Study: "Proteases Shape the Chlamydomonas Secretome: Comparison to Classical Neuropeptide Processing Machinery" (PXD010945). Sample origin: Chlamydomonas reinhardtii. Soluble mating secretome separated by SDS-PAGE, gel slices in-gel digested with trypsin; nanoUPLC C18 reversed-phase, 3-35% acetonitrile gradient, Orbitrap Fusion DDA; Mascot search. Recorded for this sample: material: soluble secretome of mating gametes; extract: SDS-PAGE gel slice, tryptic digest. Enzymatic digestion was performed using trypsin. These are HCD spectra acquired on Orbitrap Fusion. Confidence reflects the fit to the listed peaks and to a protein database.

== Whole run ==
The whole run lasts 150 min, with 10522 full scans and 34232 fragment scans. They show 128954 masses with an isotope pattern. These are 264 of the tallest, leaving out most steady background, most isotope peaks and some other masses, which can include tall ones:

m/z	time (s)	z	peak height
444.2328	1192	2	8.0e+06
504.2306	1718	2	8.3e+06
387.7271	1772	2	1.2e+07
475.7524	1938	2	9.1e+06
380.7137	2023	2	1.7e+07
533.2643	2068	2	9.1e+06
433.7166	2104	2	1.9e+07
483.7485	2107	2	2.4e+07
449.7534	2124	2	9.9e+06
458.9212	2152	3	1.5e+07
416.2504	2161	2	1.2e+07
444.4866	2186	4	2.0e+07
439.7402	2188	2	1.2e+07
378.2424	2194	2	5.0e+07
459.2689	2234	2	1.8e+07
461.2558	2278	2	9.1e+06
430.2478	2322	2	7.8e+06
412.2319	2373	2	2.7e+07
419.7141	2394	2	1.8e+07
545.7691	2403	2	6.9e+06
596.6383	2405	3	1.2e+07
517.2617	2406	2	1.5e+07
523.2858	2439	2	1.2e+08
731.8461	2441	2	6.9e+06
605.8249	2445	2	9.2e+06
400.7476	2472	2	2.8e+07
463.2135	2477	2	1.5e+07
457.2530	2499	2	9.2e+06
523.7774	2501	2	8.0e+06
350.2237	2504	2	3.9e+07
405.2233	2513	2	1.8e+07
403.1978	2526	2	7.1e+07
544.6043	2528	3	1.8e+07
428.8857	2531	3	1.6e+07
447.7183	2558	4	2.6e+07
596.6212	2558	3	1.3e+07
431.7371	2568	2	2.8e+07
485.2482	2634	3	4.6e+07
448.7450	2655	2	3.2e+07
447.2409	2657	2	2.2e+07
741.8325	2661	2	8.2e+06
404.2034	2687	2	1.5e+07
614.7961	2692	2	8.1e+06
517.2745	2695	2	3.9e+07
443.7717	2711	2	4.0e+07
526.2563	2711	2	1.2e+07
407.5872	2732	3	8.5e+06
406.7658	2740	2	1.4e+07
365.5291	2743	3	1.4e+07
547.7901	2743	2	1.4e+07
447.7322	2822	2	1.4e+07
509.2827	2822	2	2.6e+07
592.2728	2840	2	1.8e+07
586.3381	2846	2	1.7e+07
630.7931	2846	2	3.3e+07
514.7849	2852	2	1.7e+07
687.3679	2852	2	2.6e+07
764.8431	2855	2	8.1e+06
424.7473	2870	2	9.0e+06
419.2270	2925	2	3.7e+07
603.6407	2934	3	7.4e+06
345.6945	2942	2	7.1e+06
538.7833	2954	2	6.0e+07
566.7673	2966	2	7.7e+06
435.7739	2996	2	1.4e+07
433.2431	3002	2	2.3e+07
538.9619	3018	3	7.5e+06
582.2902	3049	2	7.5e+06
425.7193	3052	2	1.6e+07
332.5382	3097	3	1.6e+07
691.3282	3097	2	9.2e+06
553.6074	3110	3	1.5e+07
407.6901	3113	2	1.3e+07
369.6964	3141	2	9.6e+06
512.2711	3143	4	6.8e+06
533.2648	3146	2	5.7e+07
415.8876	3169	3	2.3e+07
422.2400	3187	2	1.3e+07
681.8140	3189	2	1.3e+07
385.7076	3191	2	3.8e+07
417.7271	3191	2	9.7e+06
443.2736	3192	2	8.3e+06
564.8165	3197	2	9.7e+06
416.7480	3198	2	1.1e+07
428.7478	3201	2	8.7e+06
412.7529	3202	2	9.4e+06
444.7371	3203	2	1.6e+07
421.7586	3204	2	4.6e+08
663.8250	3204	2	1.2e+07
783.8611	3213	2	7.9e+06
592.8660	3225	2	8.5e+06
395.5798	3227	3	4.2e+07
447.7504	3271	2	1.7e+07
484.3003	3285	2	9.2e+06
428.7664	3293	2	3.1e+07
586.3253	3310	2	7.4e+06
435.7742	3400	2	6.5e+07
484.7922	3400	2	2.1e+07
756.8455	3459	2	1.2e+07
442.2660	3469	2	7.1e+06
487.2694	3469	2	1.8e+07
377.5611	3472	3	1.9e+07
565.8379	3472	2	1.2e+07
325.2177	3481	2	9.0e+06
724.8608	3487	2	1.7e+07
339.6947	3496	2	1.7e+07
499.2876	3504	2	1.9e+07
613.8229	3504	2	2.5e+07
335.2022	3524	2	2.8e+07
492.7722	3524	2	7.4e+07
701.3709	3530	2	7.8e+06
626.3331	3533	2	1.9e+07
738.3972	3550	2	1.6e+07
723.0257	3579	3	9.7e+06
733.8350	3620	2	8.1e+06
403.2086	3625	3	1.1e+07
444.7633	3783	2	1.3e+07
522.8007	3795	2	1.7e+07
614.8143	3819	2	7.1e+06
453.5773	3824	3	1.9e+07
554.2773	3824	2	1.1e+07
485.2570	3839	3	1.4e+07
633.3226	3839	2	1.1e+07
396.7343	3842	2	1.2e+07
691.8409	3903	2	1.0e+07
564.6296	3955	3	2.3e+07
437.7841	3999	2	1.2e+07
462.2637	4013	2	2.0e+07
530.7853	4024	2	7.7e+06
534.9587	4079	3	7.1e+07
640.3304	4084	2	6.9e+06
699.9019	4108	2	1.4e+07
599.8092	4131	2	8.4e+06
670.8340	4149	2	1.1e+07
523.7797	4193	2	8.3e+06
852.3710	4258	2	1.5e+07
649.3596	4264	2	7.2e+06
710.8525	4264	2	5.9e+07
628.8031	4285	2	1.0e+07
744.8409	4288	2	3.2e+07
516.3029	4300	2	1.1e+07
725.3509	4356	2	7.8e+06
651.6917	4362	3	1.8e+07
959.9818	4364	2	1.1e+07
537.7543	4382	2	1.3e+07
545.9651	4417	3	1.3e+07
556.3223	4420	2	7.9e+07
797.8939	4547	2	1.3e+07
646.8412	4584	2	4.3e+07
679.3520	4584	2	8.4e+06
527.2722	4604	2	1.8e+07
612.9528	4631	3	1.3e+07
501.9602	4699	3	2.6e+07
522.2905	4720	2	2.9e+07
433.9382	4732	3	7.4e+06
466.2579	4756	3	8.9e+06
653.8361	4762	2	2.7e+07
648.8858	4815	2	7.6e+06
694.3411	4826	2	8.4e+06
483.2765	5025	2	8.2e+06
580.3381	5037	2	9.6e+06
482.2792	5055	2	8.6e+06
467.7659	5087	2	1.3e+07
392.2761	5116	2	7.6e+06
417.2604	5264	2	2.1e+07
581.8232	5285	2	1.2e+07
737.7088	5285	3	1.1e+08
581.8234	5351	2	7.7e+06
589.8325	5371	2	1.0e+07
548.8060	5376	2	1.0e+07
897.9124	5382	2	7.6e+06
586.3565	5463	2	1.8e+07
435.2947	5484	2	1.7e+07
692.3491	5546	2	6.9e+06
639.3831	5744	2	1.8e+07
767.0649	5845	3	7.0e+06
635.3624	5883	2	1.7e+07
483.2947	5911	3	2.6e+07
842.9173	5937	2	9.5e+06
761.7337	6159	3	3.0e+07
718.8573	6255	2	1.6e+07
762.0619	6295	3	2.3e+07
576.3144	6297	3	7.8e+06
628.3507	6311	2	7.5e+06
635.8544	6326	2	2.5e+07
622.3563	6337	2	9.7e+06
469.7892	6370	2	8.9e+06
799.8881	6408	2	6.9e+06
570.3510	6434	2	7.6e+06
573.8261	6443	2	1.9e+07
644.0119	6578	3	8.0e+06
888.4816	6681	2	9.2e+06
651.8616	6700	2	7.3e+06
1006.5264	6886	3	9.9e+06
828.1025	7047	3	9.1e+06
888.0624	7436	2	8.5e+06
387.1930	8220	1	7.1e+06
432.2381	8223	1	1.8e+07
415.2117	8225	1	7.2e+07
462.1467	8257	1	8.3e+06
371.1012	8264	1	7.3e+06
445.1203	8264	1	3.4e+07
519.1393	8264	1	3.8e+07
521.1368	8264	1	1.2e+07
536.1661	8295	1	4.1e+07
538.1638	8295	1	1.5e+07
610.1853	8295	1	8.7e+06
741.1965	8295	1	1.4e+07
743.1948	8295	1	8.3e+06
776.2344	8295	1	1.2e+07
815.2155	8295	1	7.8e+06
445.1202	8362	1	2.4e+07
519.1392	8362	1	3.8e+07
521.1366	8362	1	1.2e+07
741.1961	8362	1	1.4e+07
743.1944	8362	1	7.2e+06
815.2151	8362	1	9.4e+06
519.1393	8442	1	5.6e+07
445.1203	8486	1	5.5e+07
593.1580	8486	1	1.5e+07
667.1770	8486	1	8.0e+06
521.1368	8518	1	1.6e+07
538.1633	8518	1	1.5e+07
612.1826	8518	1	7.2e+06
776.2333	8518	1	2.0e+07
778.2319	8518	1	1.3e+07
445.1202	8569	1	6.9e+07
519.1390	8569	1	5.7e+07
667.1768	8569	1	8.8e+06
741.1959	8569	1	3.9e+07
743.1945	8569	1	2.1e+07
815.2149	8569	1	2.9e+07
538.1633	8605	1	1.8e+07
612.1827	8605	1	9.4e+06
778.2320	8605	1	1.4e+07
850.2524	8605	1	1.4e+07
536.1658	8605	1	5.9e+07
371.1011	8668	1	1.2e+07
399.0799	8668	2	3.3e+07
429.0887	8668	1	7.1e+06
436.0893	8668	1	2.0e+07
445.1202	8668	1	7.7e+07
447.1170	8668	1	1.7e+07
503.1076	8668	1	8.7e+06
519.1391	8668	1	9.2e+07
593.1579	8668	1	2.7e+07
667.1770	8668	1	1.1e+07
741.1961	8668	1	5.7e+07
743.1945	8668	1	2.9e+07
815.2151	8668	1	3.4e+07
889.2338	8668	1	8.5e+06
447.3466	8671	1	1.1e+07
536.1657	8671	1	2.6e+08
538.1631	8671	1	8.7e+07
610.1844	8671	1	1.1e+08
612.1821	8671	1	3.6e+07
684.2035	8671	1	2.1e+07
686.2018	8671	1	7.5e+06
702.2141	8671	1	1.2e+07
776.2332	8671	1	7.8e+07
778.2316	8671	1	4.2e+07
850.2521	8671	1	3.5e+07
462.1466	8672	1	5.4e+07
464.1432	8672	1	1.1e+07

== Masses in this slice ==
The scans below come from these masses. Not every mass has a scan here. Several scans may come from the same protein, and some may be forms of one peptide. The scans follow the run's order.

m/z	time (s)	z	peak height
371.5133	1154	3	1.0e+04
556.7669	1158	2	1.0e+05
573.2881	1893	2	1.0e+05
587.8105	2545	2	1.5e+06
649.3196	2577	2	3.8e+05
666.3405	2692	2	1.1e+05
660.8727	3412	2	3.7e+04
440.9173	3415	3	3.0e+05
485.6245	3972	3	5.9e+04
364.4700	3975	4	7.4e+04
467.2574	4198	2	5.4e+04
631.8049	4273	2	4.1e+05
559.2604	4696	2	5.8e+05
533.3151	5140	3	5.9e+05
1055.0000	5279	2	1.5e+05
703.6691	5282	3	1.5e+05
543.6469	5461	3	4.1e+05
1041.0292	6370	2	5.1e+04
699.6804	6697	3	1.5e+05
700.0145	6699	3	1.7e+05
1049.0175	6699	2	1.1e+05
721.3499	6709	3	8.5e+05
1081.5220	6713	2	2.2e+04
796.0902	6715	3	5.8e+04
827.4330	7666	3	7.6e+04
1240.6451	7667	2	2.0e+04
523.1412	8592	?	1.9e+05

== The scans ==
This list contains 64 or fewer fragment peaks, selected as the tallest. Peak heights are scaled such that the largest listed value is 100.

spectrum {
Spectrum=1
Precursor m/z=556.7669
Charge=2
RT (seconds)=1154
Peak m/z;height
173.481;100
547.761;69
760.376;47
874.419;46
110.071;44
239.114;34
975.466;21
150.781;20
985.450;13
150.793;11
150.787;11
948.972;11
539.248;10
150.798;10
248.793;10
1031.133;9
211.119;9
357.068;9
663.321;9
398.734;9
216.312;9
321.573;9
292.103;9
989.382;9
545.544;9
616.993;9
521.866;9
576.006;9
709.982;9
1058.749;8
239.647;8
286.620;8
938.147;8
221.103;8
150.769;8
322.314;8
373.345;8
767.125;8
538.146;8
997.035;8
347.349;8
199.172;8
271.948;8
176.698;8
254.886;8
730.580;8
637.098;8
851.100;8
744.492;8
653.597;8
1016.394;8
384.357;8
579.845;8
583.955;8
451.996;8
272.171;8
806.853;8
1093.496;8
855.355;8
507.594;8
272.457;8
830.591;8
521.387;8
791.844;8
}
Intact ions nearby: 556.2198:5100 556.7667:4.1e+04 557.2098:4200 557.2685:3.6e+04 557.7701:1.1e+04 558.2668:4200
Rank 1: HTNPC[+57.0215]GIASR
Reliability: 0.90
Matched peaks:
| m/z | ion |
|---|---|
| 663.321 | y6 |
| 760.376 | y7 +P |
| 874.419 | y8 +N |
| 975.466 | y9 +T |
| 239.114 | b2 +HT |
| 221.103 | b2-18 |
| 211.119 | a2 |
| 547.761 | prec-18^2+ |
| 110.071 | Imm-H |

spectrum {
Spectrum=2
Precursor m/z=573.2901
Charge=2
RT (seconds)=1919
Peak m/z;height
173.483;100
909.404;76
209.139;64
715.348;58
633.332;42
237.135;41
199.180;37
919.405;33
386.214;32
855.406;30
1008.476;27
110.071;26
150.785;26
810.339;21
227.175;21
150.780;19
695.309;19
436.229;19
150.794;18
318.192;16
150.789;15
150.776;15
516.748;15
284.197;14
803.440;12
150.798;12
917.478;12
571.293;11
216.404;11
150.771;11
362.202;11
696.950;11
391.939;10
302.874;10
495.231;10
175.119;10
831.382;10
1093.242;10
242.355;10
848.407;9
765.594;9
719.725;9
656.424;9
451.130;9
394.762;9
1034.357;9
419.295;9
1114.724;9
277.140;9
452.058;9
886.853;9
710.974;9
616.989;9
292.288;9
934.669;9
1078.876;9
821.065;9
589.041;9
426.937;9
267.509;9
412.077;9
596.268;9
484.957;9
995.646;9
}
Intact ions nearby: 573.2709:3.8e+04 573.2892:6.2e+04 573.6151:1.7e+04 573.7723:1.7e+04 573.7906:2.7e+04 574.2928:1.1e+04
Rank 1: LLGM[+15.9949]GSGQPNR
Reliability: 0.99
Matched peaks:
| m/z | ion |
|---|---|
| 175.119 | y1 +R |
| 386.214 | y3 +PN |
| 571.293 | y5 +GQ |
| 715.348 | y7 +GS |
| 919.405 | y9 +GM[+15.9949] |
| 516.748 | y10^2+ +L |
| 227.175 | b2 +LL |
| 284.197 | b3 +G |
| 855.406 | y9-64 |
| 199.180 | a2 |
Another precursor seems to contribute: HVVDSGDFNR/2 at m/z 573.27, with b2 237.135, y3 436.229, y6 695.309, y7 810.339, y8 909.404, y9 1008.476

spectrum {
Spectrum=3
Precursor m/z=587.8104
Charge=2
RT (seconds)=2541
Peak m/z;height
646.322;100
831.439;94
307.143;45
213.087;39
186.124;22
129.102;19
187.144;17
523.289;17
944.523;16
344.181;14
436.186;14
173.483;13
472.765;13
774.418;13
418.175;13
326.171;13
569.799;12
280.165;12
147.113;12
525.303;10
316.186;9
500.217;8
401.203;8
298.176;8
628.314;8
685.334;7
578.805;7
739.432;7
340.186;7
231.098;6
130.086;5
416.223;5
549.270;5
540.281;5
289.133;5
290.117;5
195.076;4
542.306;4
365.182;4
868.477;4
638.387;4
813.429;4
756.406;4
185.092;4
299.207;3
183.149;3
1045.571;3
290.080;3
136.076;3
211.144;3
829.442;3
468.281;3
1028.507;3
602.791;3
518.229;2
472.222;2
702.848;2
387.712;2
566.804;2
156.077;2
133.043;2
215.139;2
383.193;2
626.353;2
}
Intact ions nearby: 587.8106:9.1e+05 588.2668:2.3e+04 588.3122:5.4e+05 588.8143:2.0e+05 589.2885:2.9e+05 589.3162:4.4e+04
Rank 1: [+42.0106]-STIGKPIEC[+57.0215]K
Reliability: 0.99
Matched peaks:
| m/z | ion |
|---|---|
| 147.113 | y1 +K |
| 307.143 | y2 +C[+57.0215] |
| 436.186 | y3 +E |
| 549.270 | y4 +I |
| 646.322 | y5 +P |
| 774.418 | y6 +K |
| 387.712 | y6^2+ |
| 831.439 | y7 +G |
| 416.223 | y7^2+ |
| 944.523 | y8 +I |
| 472.765 | y8^2+ |
| 1045.571 | y9 +T |
| 523.289 | y9^2+ |
| 231.098 | b2 +[+42.0106]-ST |
| 344.181 | b3 +I |
| 401.203 | b4 +G |
| 626.353 | b6 +KP |
| 739.432 | b7 +I |
| 868.477 | b8 +E |
| 1028.507 | b9 +C[+57.0215] |
| 129.102 | y1-18 |
| 130.086 | y1-17 |
| 289.133 | y2-18 |
| 290.117 | y2-17 |
| 418.175 | y3-18 |
| 628.314 | y5-18 |
| 756.406 | y6-18 |
| 813.429 | y7-18 |
| 213.087 | b2-18 |
| 326.171 | b3-18 |
| 383.193 | b4-18 |
| 316.186 | a3 |
| 578.805 | prec-18^2+ |
| 183.149 | internal PI-28 |
| 186.124 | internal GK |
| 187.144 | internal TI-28 |
| 211.144 | internal PI |
| 215.139 | internal TI |
| 290.080 | internal EC[+57.0215] |
| 299.207 | internal IGK |
| 340.186 | internal PIE |
| 468.281 | internal KPIE |
| 500.217 | internal PIEC[+57.0215] |
| 133.043 | Imm-C(cam) |

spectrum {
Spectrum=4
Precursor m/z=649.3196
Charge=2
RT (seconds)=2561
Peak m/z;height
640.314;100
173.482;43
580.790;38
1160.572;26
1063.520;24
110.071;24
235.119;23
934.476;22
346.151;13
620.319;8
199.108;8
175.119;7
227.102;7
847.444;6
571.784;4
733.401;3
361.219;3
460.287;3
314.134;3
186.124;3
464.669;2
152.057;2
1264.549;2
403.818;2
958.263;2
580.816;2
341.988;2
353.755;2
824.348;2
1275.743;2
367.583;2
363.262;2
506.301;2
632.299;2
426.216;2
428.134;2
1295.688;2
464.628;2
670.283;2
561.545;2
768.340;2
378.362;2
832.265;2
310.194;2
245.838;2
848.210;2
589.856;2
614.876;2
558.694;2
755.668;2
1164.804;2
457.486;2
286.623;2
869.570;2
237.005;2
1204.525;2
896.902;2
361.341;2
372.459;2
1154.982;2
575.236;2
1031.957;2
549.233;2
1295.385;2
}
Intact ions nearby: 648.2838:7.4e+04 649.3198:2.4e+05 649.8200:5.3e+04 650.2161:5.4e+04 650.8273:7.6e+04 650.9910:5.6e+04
Rank 1: HPESNLC[+57.0215]VSVR
Reliability: 0.99
Matched peaks:
| m/z | ion |
|---|---|
| 175.119 | y1 +R |
| 361.219 | y3 +SV |
| 460.287 | y4 +V |
| 620.319 | y5 +C[+57.0215] |
| 733.401 | y6 +L |
| 847.444 | y7 +N |
| 934.476 | y8 +S |
| 1063.520 | y9 +E |
| 1160.572 | y10 +P |
| 580.790 | y10^2+ |
| 235.119 | b2 +HP |
| 571.784 | y10-18^2+ |
| 346.151 | b3-18 |
| 640.314 | prec-18^2+ |
| 199.108 | internal PE-28 |
| 227.102 | internal PE |
| 314.134 | internal PES |
| 110.071 | Imm-H |

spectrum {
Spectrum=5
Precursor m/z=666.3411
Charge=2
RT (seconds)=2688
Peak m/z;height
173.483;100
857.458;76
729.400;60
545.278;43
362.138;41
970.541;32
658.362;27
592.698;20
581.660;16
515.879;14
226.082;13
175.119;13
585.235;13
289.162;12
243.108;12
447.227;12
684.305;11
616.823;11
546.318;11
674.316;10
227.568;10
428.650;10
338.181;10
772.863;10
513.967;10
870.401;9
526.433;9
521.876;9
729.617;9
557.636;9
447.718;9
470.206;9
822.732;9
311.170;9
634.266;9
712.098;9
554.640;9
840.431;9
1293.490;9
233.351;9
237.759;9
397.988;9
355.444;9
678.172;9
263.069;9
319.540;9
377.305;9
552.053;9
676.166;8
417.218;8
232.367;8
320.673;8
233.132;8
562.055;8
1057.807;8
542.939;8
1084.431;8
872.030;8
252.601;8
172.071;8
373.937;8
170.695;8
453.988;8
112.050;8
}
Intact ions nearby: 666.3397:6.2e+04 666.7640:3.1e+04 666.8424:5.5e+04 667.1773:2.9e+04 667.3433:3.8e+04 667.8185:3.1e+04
Rank 1: VDM[+15.9949]IQAIQQNR
Reliability: 0.99
Matched peaks:
| m/z | ion |
|---|---|
| 175.119 | y1 +R |
| 289.162 | y2 +N |
| 417.218 | y3 +Q |
| 545.278 | y4 +Q |
| 658.362 | y5 +I |
| 729.400 | y6 +A |
| 857.458 | y7 +Q |
| 970.541 | y8 +I |
| 362.138 | b3 +VDM[+15.9949] |
| 674.316 | b6 +IQA |
| 840.431 | y7-17 |

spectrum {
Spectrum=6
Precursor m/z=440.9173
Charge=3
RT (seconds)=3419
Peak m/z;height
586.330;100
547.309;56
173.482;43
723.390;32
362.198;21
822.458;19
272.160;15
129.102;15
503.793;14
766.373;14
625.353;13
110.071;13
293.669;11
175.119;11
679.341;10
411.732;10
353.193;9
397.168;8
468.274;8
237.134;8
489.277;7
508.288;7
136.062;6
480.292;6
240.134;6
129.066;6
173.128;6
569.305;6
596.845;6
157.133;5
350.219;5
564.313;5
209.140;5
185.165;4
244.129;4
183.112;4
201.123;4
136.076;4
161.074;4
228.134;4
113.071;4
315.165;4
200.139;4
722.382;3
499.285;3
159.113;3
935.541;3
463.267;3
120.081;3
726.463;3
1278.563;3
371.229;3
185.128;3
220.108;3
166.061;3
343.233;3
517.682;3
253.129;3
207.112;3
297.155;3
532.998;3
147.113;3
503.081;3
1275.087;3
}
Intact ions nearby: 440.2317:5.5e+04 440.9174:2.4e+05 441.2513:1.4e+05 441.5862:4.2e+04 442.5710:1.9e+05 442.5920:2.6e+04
Rank 1: AGVSAIVHPGGSLR
Reliability: 0.99
Matched peaks:
| m/z | ion |
|---|---|
| 175.119 | y1 +R |
| 489.277 | y5 |
| 586.330 | y6 +P |
| 293.669 | y6^2+ |
| 723.390 | y7 +H |
| 362.198 | y7^2+ |
| 822.458 | y8 +V |
| 411.732 | y8^2+ |
| 935.541 | y9 +I |
| 468.274 | y9^2+ |
| 503.793 | y10^2+ +A |
| 547.309 | y11^2+ +S |
| 596.845 | y12^2+ +V |
| 625.353 | y13^2+ +G |
| 129.066 | b2 +AG |
| 228.134 | b3 +V |
| 315.165 | b4 +S |
| 499.285 | b6 +AI |
| 569.305 | y6-17 |
| 353.193 | y7-18^2+ |
| 297.155 | b4-18 |
| 200.139 | a3 |
| 157.133 | internal AI-28 |
| 173.128 | internal SL-28 |
| 183.112 | internal SL-18 |
| 185.128 | internal AI |
| 201.123 | internal SL |
| 209.140 | internal VH-28 |
| 237.134 | internal VH |
| 244.129 | internal GVS |
| 272.160 | internal SAI |
| 350.219 | internal IVH |
| 371.229 | internal VSAI |
| 110.071 | Imm-H |

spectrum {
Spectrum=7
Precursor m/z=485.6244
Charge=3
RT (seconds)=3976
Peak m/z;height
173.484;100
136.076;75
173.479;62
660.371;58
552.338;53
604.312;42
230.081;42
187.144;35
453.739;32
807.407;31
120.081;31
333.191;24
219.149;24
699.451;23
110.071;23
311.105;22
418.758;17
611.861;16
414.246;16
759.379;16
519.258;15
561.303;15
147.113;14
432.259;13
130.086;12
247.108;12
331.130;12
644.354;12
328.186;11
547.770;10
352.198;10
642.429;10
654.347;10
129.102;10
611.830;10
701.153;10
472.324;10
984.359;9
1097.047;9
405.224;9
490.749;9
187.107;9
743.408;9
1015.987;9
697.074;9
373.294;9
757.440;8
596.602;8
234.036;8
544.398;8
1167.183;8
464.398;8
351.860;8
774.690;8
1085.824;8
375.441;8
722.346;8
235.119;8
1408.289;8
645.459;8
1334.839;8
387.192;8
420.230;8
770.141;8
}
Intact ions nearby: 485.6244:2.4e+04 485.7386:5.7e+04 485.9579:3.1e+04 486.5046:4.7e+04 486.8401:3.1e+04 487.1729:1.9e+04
Rank 1: TLHPAVHGGILAIR
Reliability: 0.90
Matched peaks:
| m/z | ion |
|---|---|
| 472.324 | y4 |
| 642.429 | y6 +GI |
| 699.451 | y7 +G |
| 418.758 | y8^2+ +H |
| 552.338 | y11^2+ +PAV |
| 414.246 | y12^3+ +H |
| 352.198 | b3 +TLH |
| 187.144 | a2 |
| 110.071 | Imm-H |

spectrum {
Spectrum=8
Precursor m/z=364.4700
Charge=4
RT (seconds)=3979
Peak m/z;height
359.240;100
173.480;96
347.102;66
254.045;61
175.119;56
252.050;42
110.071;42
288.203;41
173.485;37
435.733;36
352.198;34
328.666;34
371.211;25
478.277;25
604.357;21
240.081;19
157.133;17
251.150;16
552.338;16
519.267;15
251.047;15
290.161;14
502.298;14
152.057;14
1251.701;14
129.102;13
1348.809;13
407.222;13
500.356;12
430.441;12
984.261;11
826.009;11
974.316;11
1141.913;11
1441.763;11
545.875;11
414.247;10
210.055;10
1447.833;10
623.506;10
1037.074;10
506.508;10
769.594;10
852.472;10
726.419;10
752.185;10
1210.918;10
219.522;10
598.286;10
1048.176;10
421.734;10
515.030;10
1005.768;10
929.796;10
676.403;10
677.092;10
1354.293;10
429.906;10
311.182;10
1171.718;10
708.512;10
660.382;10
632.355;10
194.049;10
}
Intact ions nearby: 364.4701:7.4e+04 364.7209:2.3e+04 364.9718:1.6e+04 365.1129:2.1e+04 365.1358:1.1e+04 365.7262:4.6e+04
Same neutral mass as scan 7, at another charge and at about the same time. Shared peaks include scan 7's b3, y11^2+ and y12^3+.
Rank 1: TLHPAVHGGILAIR
Reliability: 0.99
Matched peaks:
| m/z | ion |
|---|---|
| 175.119 | y1 +R |
| 288.203 | y2 +I |
| 359.240 | y3 +A |
| 552.338 | y11^2+ |
| 414.247 | y12^3+ +H |
| 352.198 | b3 +TLH |
| 407.222 | b8^2+ |
| 435.733 | b9^2+ +G |
| 519.267 | internal PAVHGG |
| 110.071 | Imm-H |

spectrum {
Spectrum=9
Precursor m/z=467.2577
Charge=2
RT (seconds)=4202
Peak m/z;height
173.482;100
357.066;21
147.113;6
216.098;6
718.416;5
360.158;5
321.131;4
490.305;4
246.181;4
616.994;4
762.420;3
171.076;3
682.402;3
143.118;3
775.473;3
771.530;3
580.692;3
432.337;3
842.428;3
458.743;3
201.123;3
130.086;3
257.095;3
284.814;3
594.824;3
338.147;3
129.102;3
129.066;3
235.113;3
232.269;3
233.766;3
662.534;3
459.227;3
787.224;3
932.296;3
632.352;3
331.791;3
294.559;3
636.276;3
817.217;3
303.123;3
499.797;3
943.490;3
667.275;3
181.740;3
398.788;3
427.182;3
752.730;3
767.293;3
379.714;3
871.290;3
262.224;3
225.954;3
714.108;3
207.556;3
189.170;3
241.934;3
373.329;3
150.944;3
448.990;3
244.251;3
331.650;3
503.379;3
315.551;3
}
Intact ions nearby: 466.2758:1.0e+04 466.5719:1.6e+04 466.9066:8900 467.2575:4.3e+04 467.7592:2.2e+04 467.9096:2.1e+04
Rank 1: TNLDMLVK
Reliability: 0.90
Matched peaks:
| m/z | ion |
|---|---|
| 147.113 | y1 +K |
| 246.181 | y2 +V |
| 490.305 | y4 +ML |
| 718.416 | y6 +LD |
| 216.098 | b2 +TN |
| 129.102 | y1-18 |
| 130.086 | y1-17 |
| 427.182 | b4-17 |
| 458.743 | prec-17^2+ |

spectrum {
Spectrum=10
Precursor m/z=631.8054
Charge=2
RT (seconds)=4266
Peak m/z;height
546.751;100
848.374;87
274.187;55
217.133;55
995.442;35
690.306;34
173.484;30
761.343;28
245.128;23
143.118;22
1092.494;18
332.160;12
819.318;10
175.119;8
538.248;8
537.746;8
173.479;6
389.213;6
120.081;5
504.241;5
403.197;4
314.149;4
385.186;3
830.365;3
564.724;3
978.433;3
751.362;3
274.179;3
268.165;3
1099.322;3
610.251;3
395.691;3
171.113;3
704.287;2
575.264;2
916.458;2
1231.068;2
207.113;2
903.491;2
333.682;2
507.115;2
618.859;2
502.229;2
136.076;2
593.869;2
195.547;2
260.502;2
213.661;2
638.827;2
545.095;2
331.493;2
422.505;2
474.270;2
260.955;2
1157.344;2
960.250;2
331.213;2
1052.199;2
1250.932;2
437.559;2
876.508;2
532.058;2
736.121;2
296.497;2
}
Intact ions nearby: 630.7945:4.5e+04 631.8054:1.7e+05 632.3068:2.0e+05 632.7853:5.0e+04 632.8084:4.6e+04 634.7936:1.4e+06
Rank 1: GLPFSAGEDDVR
Reliability: 0.99
Matched peaks:
| m/z | ion |
|---|---|
| 175.119 | y1 +R |
| 274.187 | y2 +V |
| 389.213 | y3 +D |
| 504.241 | y4 +D |
| 690.306 | y6 +GE |
| 761.343 | y7 +A |
| 848.374 | y8 +S |
| 995.442 | y9 +F |
| 1092.494 | y10 +P |
| 546.751 | y10^2+ |
| 171.113 | b2 +GL |
| 268.165 | b3 +P |
| 830.365 | y8-18 |
| 537.746 | y10-18^2+ |
| 143.118 | a2 |
| 217.133 | internal PF-28 |
| 245.128 | internal PF |
| 314.149 | internal PFS-18 |
| 332.160 | internal PFS |
| 403.197 | internal PFSA |
| 120.081 | Imm-F |
| 538.248 | y10-18^2+ isotope |

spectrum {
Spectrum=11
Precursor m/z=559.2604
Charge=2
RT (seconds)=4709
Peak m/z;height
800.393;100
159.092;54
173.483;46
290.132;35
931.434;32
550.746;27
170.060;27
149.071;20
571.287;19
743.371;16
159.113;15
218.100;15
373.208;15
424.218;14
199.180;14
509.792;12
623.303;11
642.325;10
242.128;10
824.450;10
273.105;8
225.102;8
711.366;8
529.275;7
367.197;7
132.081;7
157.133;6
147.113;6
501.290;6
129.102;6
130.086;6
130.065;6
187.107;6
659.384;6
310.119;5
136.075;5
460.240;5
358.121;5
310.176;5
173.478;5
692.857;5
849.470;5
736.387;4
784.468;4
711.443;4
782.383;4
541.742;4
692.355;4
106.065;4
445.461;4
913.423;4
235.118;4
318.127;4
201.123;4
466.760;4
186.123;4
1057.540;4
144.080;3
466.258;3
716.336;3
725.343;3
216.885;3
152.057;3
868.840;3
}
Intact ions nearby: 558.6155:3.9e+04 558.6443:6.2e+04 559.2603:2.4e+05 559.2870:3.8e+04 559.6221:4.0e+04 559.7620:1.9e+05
Rank 1: WMGTAFGGYK
Reliability: 0.99
Matched peaks:
| m/z | ion |
|---|---|
| 147.113 | y1 +K |
| 310.176 | y2 +Y |
| 367.197 | y3 +G |
| 424.218 | y4 +G |
| 571.287 | y5 +F |
| 642.325 | y6 +A |
| 743.371 | y7 +T |
| 800.393 | y8 +G |
| 931.434 | y9 +M |
| 318.127 | b2 +WM |
| 129.102 | y1-18 |
| 130.086 | y1-17 |
| 782.383 | y8-18 |
| 913.423 | y9-18 |
| 290.132 | a2 |
| 550.746 | prec-17^2+ |
| 136.075 | Imm-Y |
| 159.092 | Imm-W |
Another precursor seems to contribute: ALGKDPEIILYSPEK/3 at m/z 558.31, with y3 373.208, y4 460.240, y5 623.303, b7 711.366, y6 736.387, b8 824.450, y7 849.470

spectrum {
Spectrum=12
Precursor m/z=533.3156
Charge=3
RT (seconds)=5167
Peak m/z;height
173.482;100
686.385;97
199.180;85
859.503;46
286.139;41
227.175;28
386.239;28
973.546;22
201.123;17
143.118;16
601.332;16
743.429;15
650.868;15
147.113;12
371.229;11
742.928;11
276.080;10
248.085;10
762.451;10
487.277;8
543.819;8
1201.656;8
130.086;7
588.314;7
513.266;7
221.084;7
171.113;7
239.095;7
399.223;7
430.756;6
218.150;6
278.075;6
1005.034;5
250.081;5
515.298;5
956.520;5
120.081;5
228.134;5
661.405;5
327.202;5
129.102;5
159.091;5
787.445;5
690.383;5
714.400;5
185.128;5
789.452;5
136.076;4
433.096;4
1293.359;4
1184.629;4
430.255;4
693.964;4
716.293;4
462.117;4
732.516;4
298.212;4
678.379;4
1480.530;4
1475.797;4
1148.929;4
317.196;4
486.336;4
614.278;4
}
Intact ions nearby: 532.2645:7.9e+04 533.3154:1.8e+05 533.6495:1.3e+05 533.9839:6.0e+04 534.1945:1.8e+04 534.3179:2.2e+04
Rank 1: IIAVDINPTKFPAAK
Reliability: 0.99
Matched peaks:
| m/z | ion |
|---|---|
| 147.113 | y1 +K |
| 218.150 | y2 +A |
| 386.239 | y4 +PA |
| 661.405 | y6 +KF |
| 762.451 | y7 +T |
| 859.503 | y8 +P |
| 430.255 | y8^2+ |
| 973.546 | y9 +N |
| 487.277 | y9^2+ |
| 543.819 | y10^2+ +I |
| 1201.656 | y11 +D |
| 601.332 | y11^2+ |
| 650.868 | y12^2+ +V |
| 686.385 | y13^2+ +A |
| 742.928 | y14^2+ +I |
| 227.175 | b2 +II |
| 298.212 | b3 +A |
| 129.102 | y1-18 |
| 130.086 | y1-17 |
| 201.123 | y2-17 |
| 956.520 | y9-17 |
| 1184.629 | y11-17 |
| 199.180 | a2 |
| 143.118 | internal AV-28 |
| 171.113 | internal AV |
| 185.128 | internal IA |
| 228.134 | internal IN |
| 286.139 | internal AVD |
| 327.202 | internal PTK |
| 399.223 | internal IAVD |
| 120.081 | Imm-F |
| 743.429 | y14^2+ isotope |

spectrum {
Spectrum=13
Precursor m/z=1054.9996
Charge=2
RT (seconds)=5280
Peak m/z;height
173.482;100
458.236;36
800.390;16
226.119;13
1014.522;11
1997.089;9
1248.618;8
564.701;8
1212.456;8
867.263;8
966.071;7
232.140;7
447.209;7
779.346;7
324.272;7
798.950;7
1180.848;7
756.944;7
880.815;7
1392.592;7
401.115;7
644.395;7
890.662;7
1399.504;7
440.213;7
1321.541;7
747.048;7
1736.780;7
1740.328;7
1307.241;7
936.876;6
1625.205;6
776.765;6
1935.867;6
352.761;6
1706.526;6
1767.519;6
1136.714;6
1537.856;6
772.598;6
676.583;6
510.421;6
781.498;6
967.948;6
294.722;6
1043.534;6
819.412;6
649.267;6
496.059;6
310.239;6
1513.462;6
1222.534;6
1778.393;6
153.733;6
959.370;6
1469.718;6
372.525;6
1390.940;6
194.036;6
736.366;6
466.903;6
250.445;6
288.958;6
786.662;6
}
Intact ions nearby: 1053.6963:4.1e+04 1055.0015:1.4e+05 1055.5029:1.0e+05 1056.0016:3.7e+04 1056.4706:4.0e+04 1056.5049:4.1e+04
Rank 1: ATALC[+57.0215]QTDAYTLGGLDPEGR
Reliability: 0.90
Matched peaks:
| m/z | ion |
|---|---|
| 232.140 | y2 +GR |
| 458.236 | y4 +PE |
| 800.390 | y8 |
| 1014.522 | y10 +TL |
| 1248.618 | y12 +AY |
| 226.119 | b3-18 |

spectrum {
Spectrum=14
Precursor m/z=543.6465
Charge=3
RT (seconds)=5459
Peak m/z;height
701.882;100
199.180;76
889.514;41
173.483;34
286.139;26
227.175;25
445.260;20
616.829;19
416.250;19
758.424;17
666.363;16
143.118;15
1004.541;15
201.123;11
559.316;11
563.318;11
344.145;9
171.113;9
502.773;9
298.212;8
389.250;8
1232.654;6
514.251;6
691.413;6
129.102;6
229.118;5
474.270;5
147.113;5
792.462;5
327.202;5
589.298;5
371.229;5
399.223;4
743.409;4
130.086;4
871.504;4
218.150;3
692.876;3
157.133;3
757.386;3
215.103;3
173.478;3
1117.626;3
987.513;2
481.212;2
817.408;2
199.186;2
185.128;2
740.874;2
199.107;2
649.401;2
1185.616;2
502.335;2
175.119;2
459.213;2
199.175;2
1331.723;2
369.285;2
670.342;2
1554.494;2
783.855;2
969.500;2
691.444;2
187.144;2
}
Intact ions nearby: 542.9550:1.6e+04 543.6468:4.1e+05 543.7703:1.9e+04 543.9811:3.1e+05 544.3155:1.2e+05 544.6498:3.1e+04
Rank 1: IIAVDIDPTKFPTAK
Reliability: 0.99
Matched peaks:
| m/z | ion |
|---|---|
| 147.113 | y1 +K |
| 218.150 | y2 +A |
| 416.250 | y4 +PT |
| 563.318 | y5 +F |
| 691.413 | y6 +K |
| 792.462 | y7 +T |
| 889.514 | y8 +P |
| 445.260 | y8^2+ |
| 1004.541 | y9 +D |
| 502.773 | y9^2+ |
| 1117.626 | y10 +I |
| 559.316 | y10^2+ |
| 1232.654 | y11 +D |
| 616.829 | y11^2+ |
| 1331.723 | y12 +V |
| 666.363 | y12^2+ |
| 701.882 | y13^2+ +A |
| 758.424 | y14^2+ +I |
| 227.175 | b2 +II |
| 298.212 | b3 +A |
| 129.102 | y1-18 |
| 130.086 | y1-17 |
| 201.123 | y2-17 |
| 399.223 | y4-17 |
| 871.504 | y8-18 |
| 987.513 | y9-17 |
| 692.876 | y13-18^2+ |
| 199.180 | a2 |
| 143.118 | internal AV-28 |
| 157.133 | internal IA-28 |
| 171.113 | internal AV |
| 185.128 | internal IA |
| 199.107 | internal PT |
| 215.103 | internal VD |
| 229.118 | internal DI |
| 286.139 | internal AVD |
| 327.202 | internal PTK |
| 344.145 | internal DID |
| 474.270 | internal PTKF |

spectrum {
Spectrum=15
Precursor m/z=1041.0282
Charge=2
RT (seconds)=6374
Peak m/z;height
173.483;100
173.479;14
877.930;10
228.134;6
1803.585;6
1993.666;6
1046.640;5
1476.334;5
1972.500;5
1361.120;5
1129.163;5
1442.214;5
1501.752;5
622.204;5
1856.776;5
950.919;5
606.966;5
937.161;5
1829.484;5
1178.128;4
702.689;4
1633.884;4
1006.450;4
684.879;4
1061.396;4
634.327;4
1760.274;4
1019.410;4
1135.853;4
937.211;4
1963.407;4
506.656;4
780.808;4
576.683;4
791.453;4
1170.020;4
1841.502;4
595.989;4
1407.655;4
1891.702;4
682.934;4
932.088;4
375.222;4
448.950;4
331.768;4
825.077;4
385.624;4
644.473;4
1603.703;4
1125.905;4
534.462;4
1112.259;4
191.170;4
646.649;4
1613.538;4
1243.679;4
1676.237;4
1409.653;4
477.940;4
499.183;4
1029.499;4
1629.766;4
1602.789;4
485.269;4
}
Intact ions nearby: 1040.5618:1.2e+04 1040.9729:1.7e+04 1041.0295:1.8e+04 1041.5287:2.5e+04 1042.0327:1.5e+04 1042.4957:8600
Rank 1: VQVPDLVTDYM[+15.9949]SGATLLDK
Reliability: 0.60
Matched peaks:
| m/z | ion |
|---|---|
| 375.222 | y3 +LDK |
| 877.930 | y16^2+ |
| 228.134 | b2 +VQ |

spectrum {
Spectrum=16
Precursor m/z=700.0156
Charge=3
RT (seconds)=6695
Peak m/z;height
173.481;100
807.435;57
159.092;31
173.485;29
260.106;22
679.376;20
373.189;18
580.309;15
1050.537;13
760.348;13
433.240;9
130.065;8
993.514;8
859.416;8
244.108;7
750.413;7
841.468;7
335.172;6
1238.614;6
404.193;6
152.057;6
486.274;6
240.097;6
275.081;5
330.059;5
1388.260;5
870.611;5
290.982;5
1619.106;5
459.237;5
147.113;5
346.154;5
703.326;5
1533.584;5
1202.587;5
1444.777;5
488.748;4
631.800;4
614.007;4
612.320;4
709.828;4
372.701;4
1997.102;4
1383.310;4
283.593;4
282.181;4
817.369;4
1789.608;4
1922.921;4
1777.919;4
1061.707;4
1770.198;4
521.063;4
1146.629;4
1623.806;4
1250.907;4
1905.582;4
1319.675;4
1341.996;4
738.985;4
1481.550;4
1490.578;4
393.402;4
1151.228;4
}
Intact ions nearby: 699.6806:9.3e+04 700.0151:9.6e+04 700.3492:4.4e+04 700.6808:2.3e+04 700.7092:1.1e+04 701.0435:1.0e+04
Rank 1: VC[+57.0215]LLGC[+57.0215]GVSTGWGAVFNTAK picked at isotope +1
Reliability: 0.99
Matched peaks:
| m/z | ion |
|---|---|
| 147.113 | y1 +K |
| 433.240 | y4 +NTA |
| 580.309 | y5 +F |
| 679.376 | y6 +V |
| 750.413 | y7 +A |
| 807.435 | y8 +G |
| 993.514 | y9 +W |
| 1050.537 | y10 +G |
| 1238.614 | y12 +ST |
| 260.106 | b2 +VC[+57.0215] |
| 373.189 | b3 +L |
| 486.274 | b4 +L |
| 703.326 | b6 +GC[+57.0215] |
| 760.348 | b7 +G |
| 859.416 | b8 +V |
| 488.748 | y9-17^2+ |
| 1319.675 | y13-18 |
| 244.108 | internal GW |
| 275.081 | internal GC[+57.0215]G |
| 159.092 | Imm-W |

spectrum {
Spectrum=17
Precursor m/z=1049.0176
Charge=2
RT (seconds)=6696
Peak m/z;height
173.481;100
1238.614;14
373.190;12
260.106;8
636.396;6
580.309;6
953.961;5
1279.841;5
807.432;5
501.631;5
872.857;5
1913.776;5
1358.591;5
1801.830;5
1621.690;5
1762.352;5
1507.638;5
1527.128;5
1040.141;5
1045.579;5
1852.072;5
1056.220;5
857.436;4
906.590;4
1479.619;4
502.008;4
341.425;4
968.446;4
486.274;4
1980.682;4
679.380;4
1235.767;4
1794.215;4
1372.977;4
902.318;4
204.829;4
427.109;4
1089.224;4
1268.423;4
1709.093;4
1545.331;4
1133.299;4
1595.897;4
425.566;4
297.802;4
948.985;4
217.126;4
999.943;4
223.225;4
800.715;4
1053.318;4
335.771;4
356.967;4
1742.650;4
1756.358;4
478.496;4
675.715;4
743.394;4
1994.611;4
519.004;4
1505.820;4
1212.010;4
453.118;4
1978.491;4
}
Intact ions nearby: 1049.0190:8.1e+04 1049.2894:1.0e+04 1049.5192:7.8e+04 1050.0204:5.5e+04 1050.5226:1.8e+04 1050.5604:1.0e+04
Rank 1: VC[+57.0215]LLGC[+57.0215]GVSTGWGAVFNTAK
Reliability: 0.90
Matched peaks:
| m/z | ion |
|---|---|
| 580.309 | y5 |
| 679.380 | y6 +V |
| 807.432 | y8 +GA |
| 1238.614 | y12 |
| 260.106 | b2 +VC[+57.0215] |
| 373.190 | b3 +L |
| 486.274 | b4 +L |

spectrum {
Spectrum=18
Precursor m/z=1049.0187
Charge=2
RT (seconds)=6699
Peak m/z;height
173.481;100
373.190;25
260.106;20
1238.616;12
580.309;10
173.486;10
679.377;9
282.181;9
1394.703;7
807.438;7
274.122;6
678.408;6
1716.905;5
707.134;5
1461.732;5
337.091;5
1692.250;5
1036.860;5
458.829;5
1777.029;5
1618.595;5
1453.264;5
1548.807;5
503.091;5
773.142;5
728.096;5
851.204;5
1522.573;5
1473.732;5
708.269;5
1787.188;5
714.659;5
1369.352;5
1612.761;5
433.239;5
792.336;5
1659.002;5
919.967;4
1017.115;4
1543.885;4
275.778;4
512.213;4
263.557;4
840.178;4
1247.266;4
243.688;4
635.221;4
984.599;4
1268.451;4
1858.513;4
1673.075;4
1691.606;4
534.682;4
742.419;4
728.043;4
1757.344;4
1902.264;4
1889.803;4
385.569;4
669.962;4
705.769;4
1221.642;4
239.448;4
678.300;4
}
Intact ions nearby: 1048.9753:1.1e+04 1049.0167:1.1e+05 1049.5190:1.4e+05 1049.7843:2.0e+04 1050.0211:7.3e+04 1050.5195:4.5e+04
Same precursor as scan 17 and at about the same time. Shared peaks include scan 17's b2, b3, y5, y6, y8 and y12.
Rank 1: VC[+57.0215]LLGC[+57.0215]GVSTGWGAVFNTAK
Reliability: 0.90
Matched peaks:
| m/z | ion |
|---|---|
| 433.239 | y4 |
| 580.309 | y5 +F |
| 679.377 | y6 +V |
| 807.438 | y8 +GA |
| 1238.616 | y12 |
| 1394.703 | y14 +GV |
| 260.106 | b2 +VC[+57.0215] |
| 373.190 | b3 +L |

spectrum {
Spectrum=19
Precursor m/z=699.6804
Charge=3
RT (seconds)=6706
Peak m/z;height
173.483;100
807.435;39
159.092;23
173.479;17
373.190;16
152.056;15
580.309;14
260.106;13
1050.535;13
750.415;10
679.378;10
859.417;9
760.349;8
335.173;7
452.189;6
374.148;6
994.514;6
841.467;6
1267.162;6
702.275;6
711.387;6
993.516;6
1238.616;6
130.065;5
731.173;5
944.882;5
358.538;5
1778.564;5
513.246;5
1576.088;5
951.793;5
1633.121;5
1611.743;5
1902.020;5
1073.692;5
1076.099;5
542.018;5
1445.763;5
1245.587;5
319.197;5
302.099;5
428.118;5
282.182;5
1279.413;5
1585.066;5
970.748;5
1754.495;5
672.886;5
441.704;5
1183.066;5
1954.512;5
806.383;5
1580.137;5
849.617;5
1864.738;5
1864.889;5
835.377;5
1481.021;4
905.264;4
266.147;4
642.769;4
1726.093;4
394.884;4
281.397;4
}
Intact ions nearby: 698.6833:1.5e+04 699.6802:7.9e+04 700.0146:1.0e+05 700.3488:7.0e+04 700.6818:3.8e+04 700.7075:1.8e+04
Same neutral mass as scan 17, at another charge and at about the same time. Recurring here: that scan's b2, b3, y5, y6, y8 and y12.
Rank 1: VC[+57.0215]LLGC[+57.0215]GVSTGWGAVFNTAK
Reliability: 0.99
Matched peaks:
| m/z | ion |
|---|---|
| 319.197 | y3 +TAK |
| 580.309 | y5 +FN |
| 679.378 | y6 +V |
| 750.415 | y7 +A |
| 807.435 | y8 +G |
| 993.516 | y9 +W |
| 1050.535 | y10 +G |
| 1238.616 | y12 +ST |
| 806.383 | y16^2+ |
| 260.106 | b2 +VC[+57.0215] |
| 373.190 | b3 +L |
| 760.349 | b7 |
| 859.417 | b8 +V |
| 374.148 | internal GC[+57.0215]GV |
| 159.092 | Imm-W |
| 994.514 | y9 isotope |

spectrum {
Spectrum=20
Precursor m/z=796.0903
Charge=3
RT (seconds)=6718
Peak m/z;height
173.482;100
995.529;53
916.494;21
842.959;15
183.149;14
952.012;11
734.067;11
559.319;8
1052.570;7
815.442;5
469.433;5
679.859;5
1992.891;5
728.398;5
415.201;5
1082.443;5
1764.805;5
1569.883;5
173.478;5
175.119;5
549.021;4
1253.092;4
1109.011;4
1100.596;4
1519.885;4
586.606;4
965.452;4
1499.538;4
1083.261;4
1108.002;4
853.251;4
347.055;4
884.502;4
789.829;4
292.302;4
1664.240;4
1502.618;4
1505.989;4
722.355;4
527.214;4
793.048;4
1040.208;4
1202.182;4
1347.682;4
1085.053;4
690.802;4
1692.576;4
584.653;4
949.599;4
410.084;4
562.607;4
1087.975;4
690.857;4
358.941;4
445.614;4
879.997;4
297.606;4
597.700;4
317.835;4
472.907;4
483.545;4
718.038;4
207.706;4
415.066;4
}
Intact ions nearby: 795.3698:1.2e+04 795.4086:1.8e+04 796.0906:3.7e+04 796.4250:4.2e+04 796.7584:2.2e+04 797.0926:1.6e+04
Rank 1: ADPISAFGGIVAFNRPVDAELAR
Reliability: 0.90
Matched peaks:
| m/z | ion |
|---|---|
| 175.119 | y1 +R |
| 559.319 | y5 |
| 679.859 | y12^2+ |
| 842.959 | y16^2+ |
| 916.494 | y17^2+ +F |
| 952.012 | y18^2+ +A |
| 995.529 | y19^2+ +S |
| 1100.596 | y21^2+ +PI |
| 734.067 | y21^3+ |

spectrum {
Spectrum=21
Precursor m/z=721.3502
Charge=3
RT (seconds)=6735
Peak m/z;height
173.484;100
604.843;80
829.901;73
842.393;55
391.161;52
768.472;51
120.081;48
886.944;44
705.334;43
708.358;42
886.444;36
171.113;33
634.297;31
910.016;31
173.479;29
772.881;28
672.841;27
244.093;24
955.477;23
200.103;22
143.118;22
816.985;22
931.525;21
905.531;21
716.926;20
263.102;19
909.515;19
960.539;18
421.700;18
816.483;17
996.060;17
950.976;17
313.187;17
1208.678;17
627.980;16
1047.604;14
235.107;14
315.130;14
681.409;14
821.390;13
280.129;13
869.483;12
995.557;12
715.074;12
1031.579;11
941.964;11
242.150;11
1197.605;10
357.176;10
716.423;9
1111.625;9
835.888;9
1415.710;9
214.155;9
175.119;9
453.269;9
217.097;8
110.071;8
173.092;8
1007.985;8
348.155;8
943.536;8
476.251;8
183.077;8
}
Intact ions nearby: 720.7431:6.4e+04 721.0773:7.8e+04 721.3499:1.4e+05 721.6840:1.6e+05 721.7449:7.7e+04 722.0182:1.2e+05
Rank 1: FDQINEAFELLHAGEC[+57.0215]LR
Reliability: 0.99
Matched peaks:
| m/z | ion |
|---|---|
| 175.119 | y1 +R |
| 634.297 | y5 |
| 705.334 | y6 +A |
| 842.393 | y7 +H |
| 421.700 | y7^2+ |
| 955.477 | y8 +L |
| 1197.605 | y10 +EL |
| 672.841 | y11^2+ +F |
| 1415.710 | y12 +A |
| 708.358 | y12^2+ |
| 772.881 | y13^2+ +E |
| 829.901 | y14^2+ +N |
| 886.444 | y15^2+ +I |
| 1007.985 | y17^2+ +DQ |
| 263.102 | b2 +FD |
| 391.161 | b3 +Q |
| 821.390 | y14-17^2+ |
| 941.964 | y16-17^2+ |
| 235.107 | a2 |
| 315.130 | internal NEA |
| 348.155 | internal EAF |
| 357.176 | internal DQI |
| 110.071 | Imm-H |
| 120.081 | Imm-F |
| 886.944 | y15^2+ isotope |

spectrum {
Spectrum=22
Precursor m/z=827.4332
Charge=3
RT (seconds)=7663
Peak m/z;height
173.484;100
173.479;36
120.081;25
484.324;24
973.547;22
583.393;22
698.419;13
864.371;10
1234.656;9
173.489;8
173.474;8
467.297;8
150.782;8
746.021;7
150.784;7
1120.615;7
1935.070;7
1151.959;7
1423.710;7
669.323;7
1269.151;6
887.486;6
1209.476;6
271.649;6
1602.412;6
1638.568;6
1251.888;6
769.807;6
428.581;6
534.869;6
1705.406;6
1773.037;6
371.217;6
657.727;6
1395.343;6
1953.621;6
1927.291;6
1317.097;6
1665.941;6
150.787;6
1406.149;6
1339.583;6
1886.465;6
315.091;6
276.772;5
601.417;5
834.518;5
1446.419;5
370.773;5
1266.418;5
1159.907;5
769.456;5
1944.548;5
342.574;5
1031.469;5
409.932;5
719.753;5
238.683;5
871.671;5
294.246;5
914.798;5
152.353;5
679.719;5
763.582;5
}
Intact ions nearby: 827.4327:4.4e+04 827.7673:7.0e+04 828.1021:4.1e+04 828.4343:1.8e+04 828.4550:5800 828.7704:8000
Rank 1: GLPYTSTAQDVLNFFGADVPIVR
Reliability: 0.90
Matched peaks:
| m/z | ion |
|---|---|
| 484.324 | y4 |
| 583.393 | y5 +V |
| 698.419 | y6 +D |
| 769.456 | y7 +A |
| 973.547 | y9 +FG |
| 1120.615 | y10 +F |
| 1234.656 | y11 +N |
| 467.297 | y4-17 |
| 120.081 | Imm-F |

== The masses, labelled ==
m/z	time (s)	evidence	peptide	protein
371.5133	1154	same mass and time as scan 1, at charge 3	HTNPC[+57.0215]GIASR	MGS-like domain-containing protein (A0A2K3D597)
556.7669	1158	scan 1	HTNPC[+57.0215]GIASR	MGS-like domain-containing protein (A0A2K3D597)
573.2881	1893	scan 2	LLGM[+15.9949]GSGQPNR	MGS-like domain-containing protein (A0A2K3D597)
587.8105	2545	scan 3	[+42.0106]-STIGKPIEC[+57.0215]K	S-(hydroxymethyl)glutathione dehydrogenase (A0A2K3D6Q9)
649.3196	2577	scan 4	HPESNLC[+57.0215]VSVR	S-(hydroxymethyl)glutathione dehydrogenase (A0A2K3D6Q9)
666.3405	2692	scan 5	VDM[+15.9949]IQAIQQNR	RRM domain-containing protein (A0A2K3CYH8)
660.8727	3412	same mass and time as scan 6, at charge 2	AGVSAIVHPGGSLR	MGS-like domain-containing protein (A0A2K3D597)
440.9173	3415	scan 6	AGVSAIVHPGGSLR	MGS-like domain-containing protein (A0A2K3D597)
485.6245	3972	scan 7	TLHPAVHGGILAIR	MGS-like domain-containing protein (A0A2K3D597)
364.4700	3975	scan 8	TLHPAVHGGILAIR	MGS-like domain-containing protein (A0A2K3D597)
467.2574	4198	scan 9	TNLDMLVK	MGS-like domain-containing protein (A0A2K3D597)
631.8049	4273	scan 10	GLPFSAGEDDVR	RRM domain-containing protein (A0A2K3CYH8)
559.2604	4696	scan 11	WMGTAFGGYK	S-(hydroxymethyl)glutathione dehydrogenase (A0A2K3D6Q9)
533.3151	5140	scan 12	IIAVDINPTKFPAAK	S-(hydroxymethyl)glutathione dehydrogenase (A0A2K3D6Q9)
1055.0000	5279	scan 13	ATALC[+57.0215]QTDAYTLGGLDPEGR	a variant or close relative of S-(hydroxymethyl)glutathione dehydrogenase (A0A2K3D6Q9)
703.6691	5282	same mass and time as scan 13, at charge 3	ATALC[+57.0215]QTDAYTLGGLDPEGR	a variant or close relative of S-(hydroxymethyl)glutathione dehydrogenase (A0A2K3D6Q9)
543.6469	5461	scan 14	IIAVDIDPTKFPTAK	a variant or close relative of S-(hydroxymethyl)glutathione dehydrogenase (A0A2K3D6Q9)
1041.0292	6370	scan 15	VQVPDLVTDYM[+15.9949]SGATLLDK (uncertain)	a variant or close relative of S-(hydroxymethyl)glutathione dehydrogenase (A0A2K3D6Q9), if the peptide is right
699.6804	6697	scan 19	VC[+57.0215]LLGC[+57.0215]GVSTGWGAVFNTAK	S-(hydroxymethyl)glutathione dehydrogenase (A0A2K3D6Q9)
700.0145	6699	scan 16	VC[+57.0215]LLGC[+57.0215]GVSTGWGAVFNTAK picked at isotope +1	S-(hydroxymethyl)glutathione dehydrogenase (A0A2K3D6Q9)
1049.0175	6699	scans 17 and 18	VC[+57.0215]LLGC[+57.0215]GVSTGWGAVFNTAK	S-(hydroxymethyl)glutathione dehydrogenase (A0A2K3D6Q9)
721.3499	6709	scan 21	FDQINEAFELLHAGEC[+57.0215]LR	S-(hydroxymethyl)glutathione dehydrogenase (A0A2K3D6Q9)
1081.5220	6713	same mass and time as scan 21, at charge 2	FDQINEAFELLHAGEC[+57.0215]LR	S-(hydroxymethyl)glutathione dehydrogenase (A0A2K3D6Q9)
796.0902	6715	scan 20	ADPISAFGGIVAFNRPVDAELAR	MGS-like domain-containing protein (A0A2K3D597)
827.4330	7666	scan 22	GLPYTSTAQDVLNFFGADVPIVR	RRM domain-containing protein (A0A2K3CYH8)
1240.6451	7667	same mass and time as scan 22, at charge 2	GLPYTSTAQDVLNFFGADVPIVR	RRM domain-containing protein (A0A2K3CYH8)
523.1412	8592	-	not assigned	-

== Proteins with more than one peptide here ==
- Scans 1, 2, 6, 7, 8, 9 and 20: 6 peptides of MGS-like domain-containing protein (CHLRE_12g537581v5, A0A2K3D597). These scans cover residues 91-98, 143-156, 275-284, 297-319, 435-445 and 485-498 of its 523 residues.
- Scans 3, 4, 11, 12, 13, 14, 16, 17, 18, 19 and 21: 8 peptides of S-(hydroxymethyl)glutathione dehydrogenase (CHLRE_12g543350v5, A0A2K3D6Q9) or of its close relatives. Scan 15 may belong here too.
- Scans 5, 10 and 22: 3 peptides of RRM domain-containing protein (CHLRE_14g628100v5, A0A2K3CYH8). These scans cover residues 32-43, 124-146 and 199-209 of its 546 residues.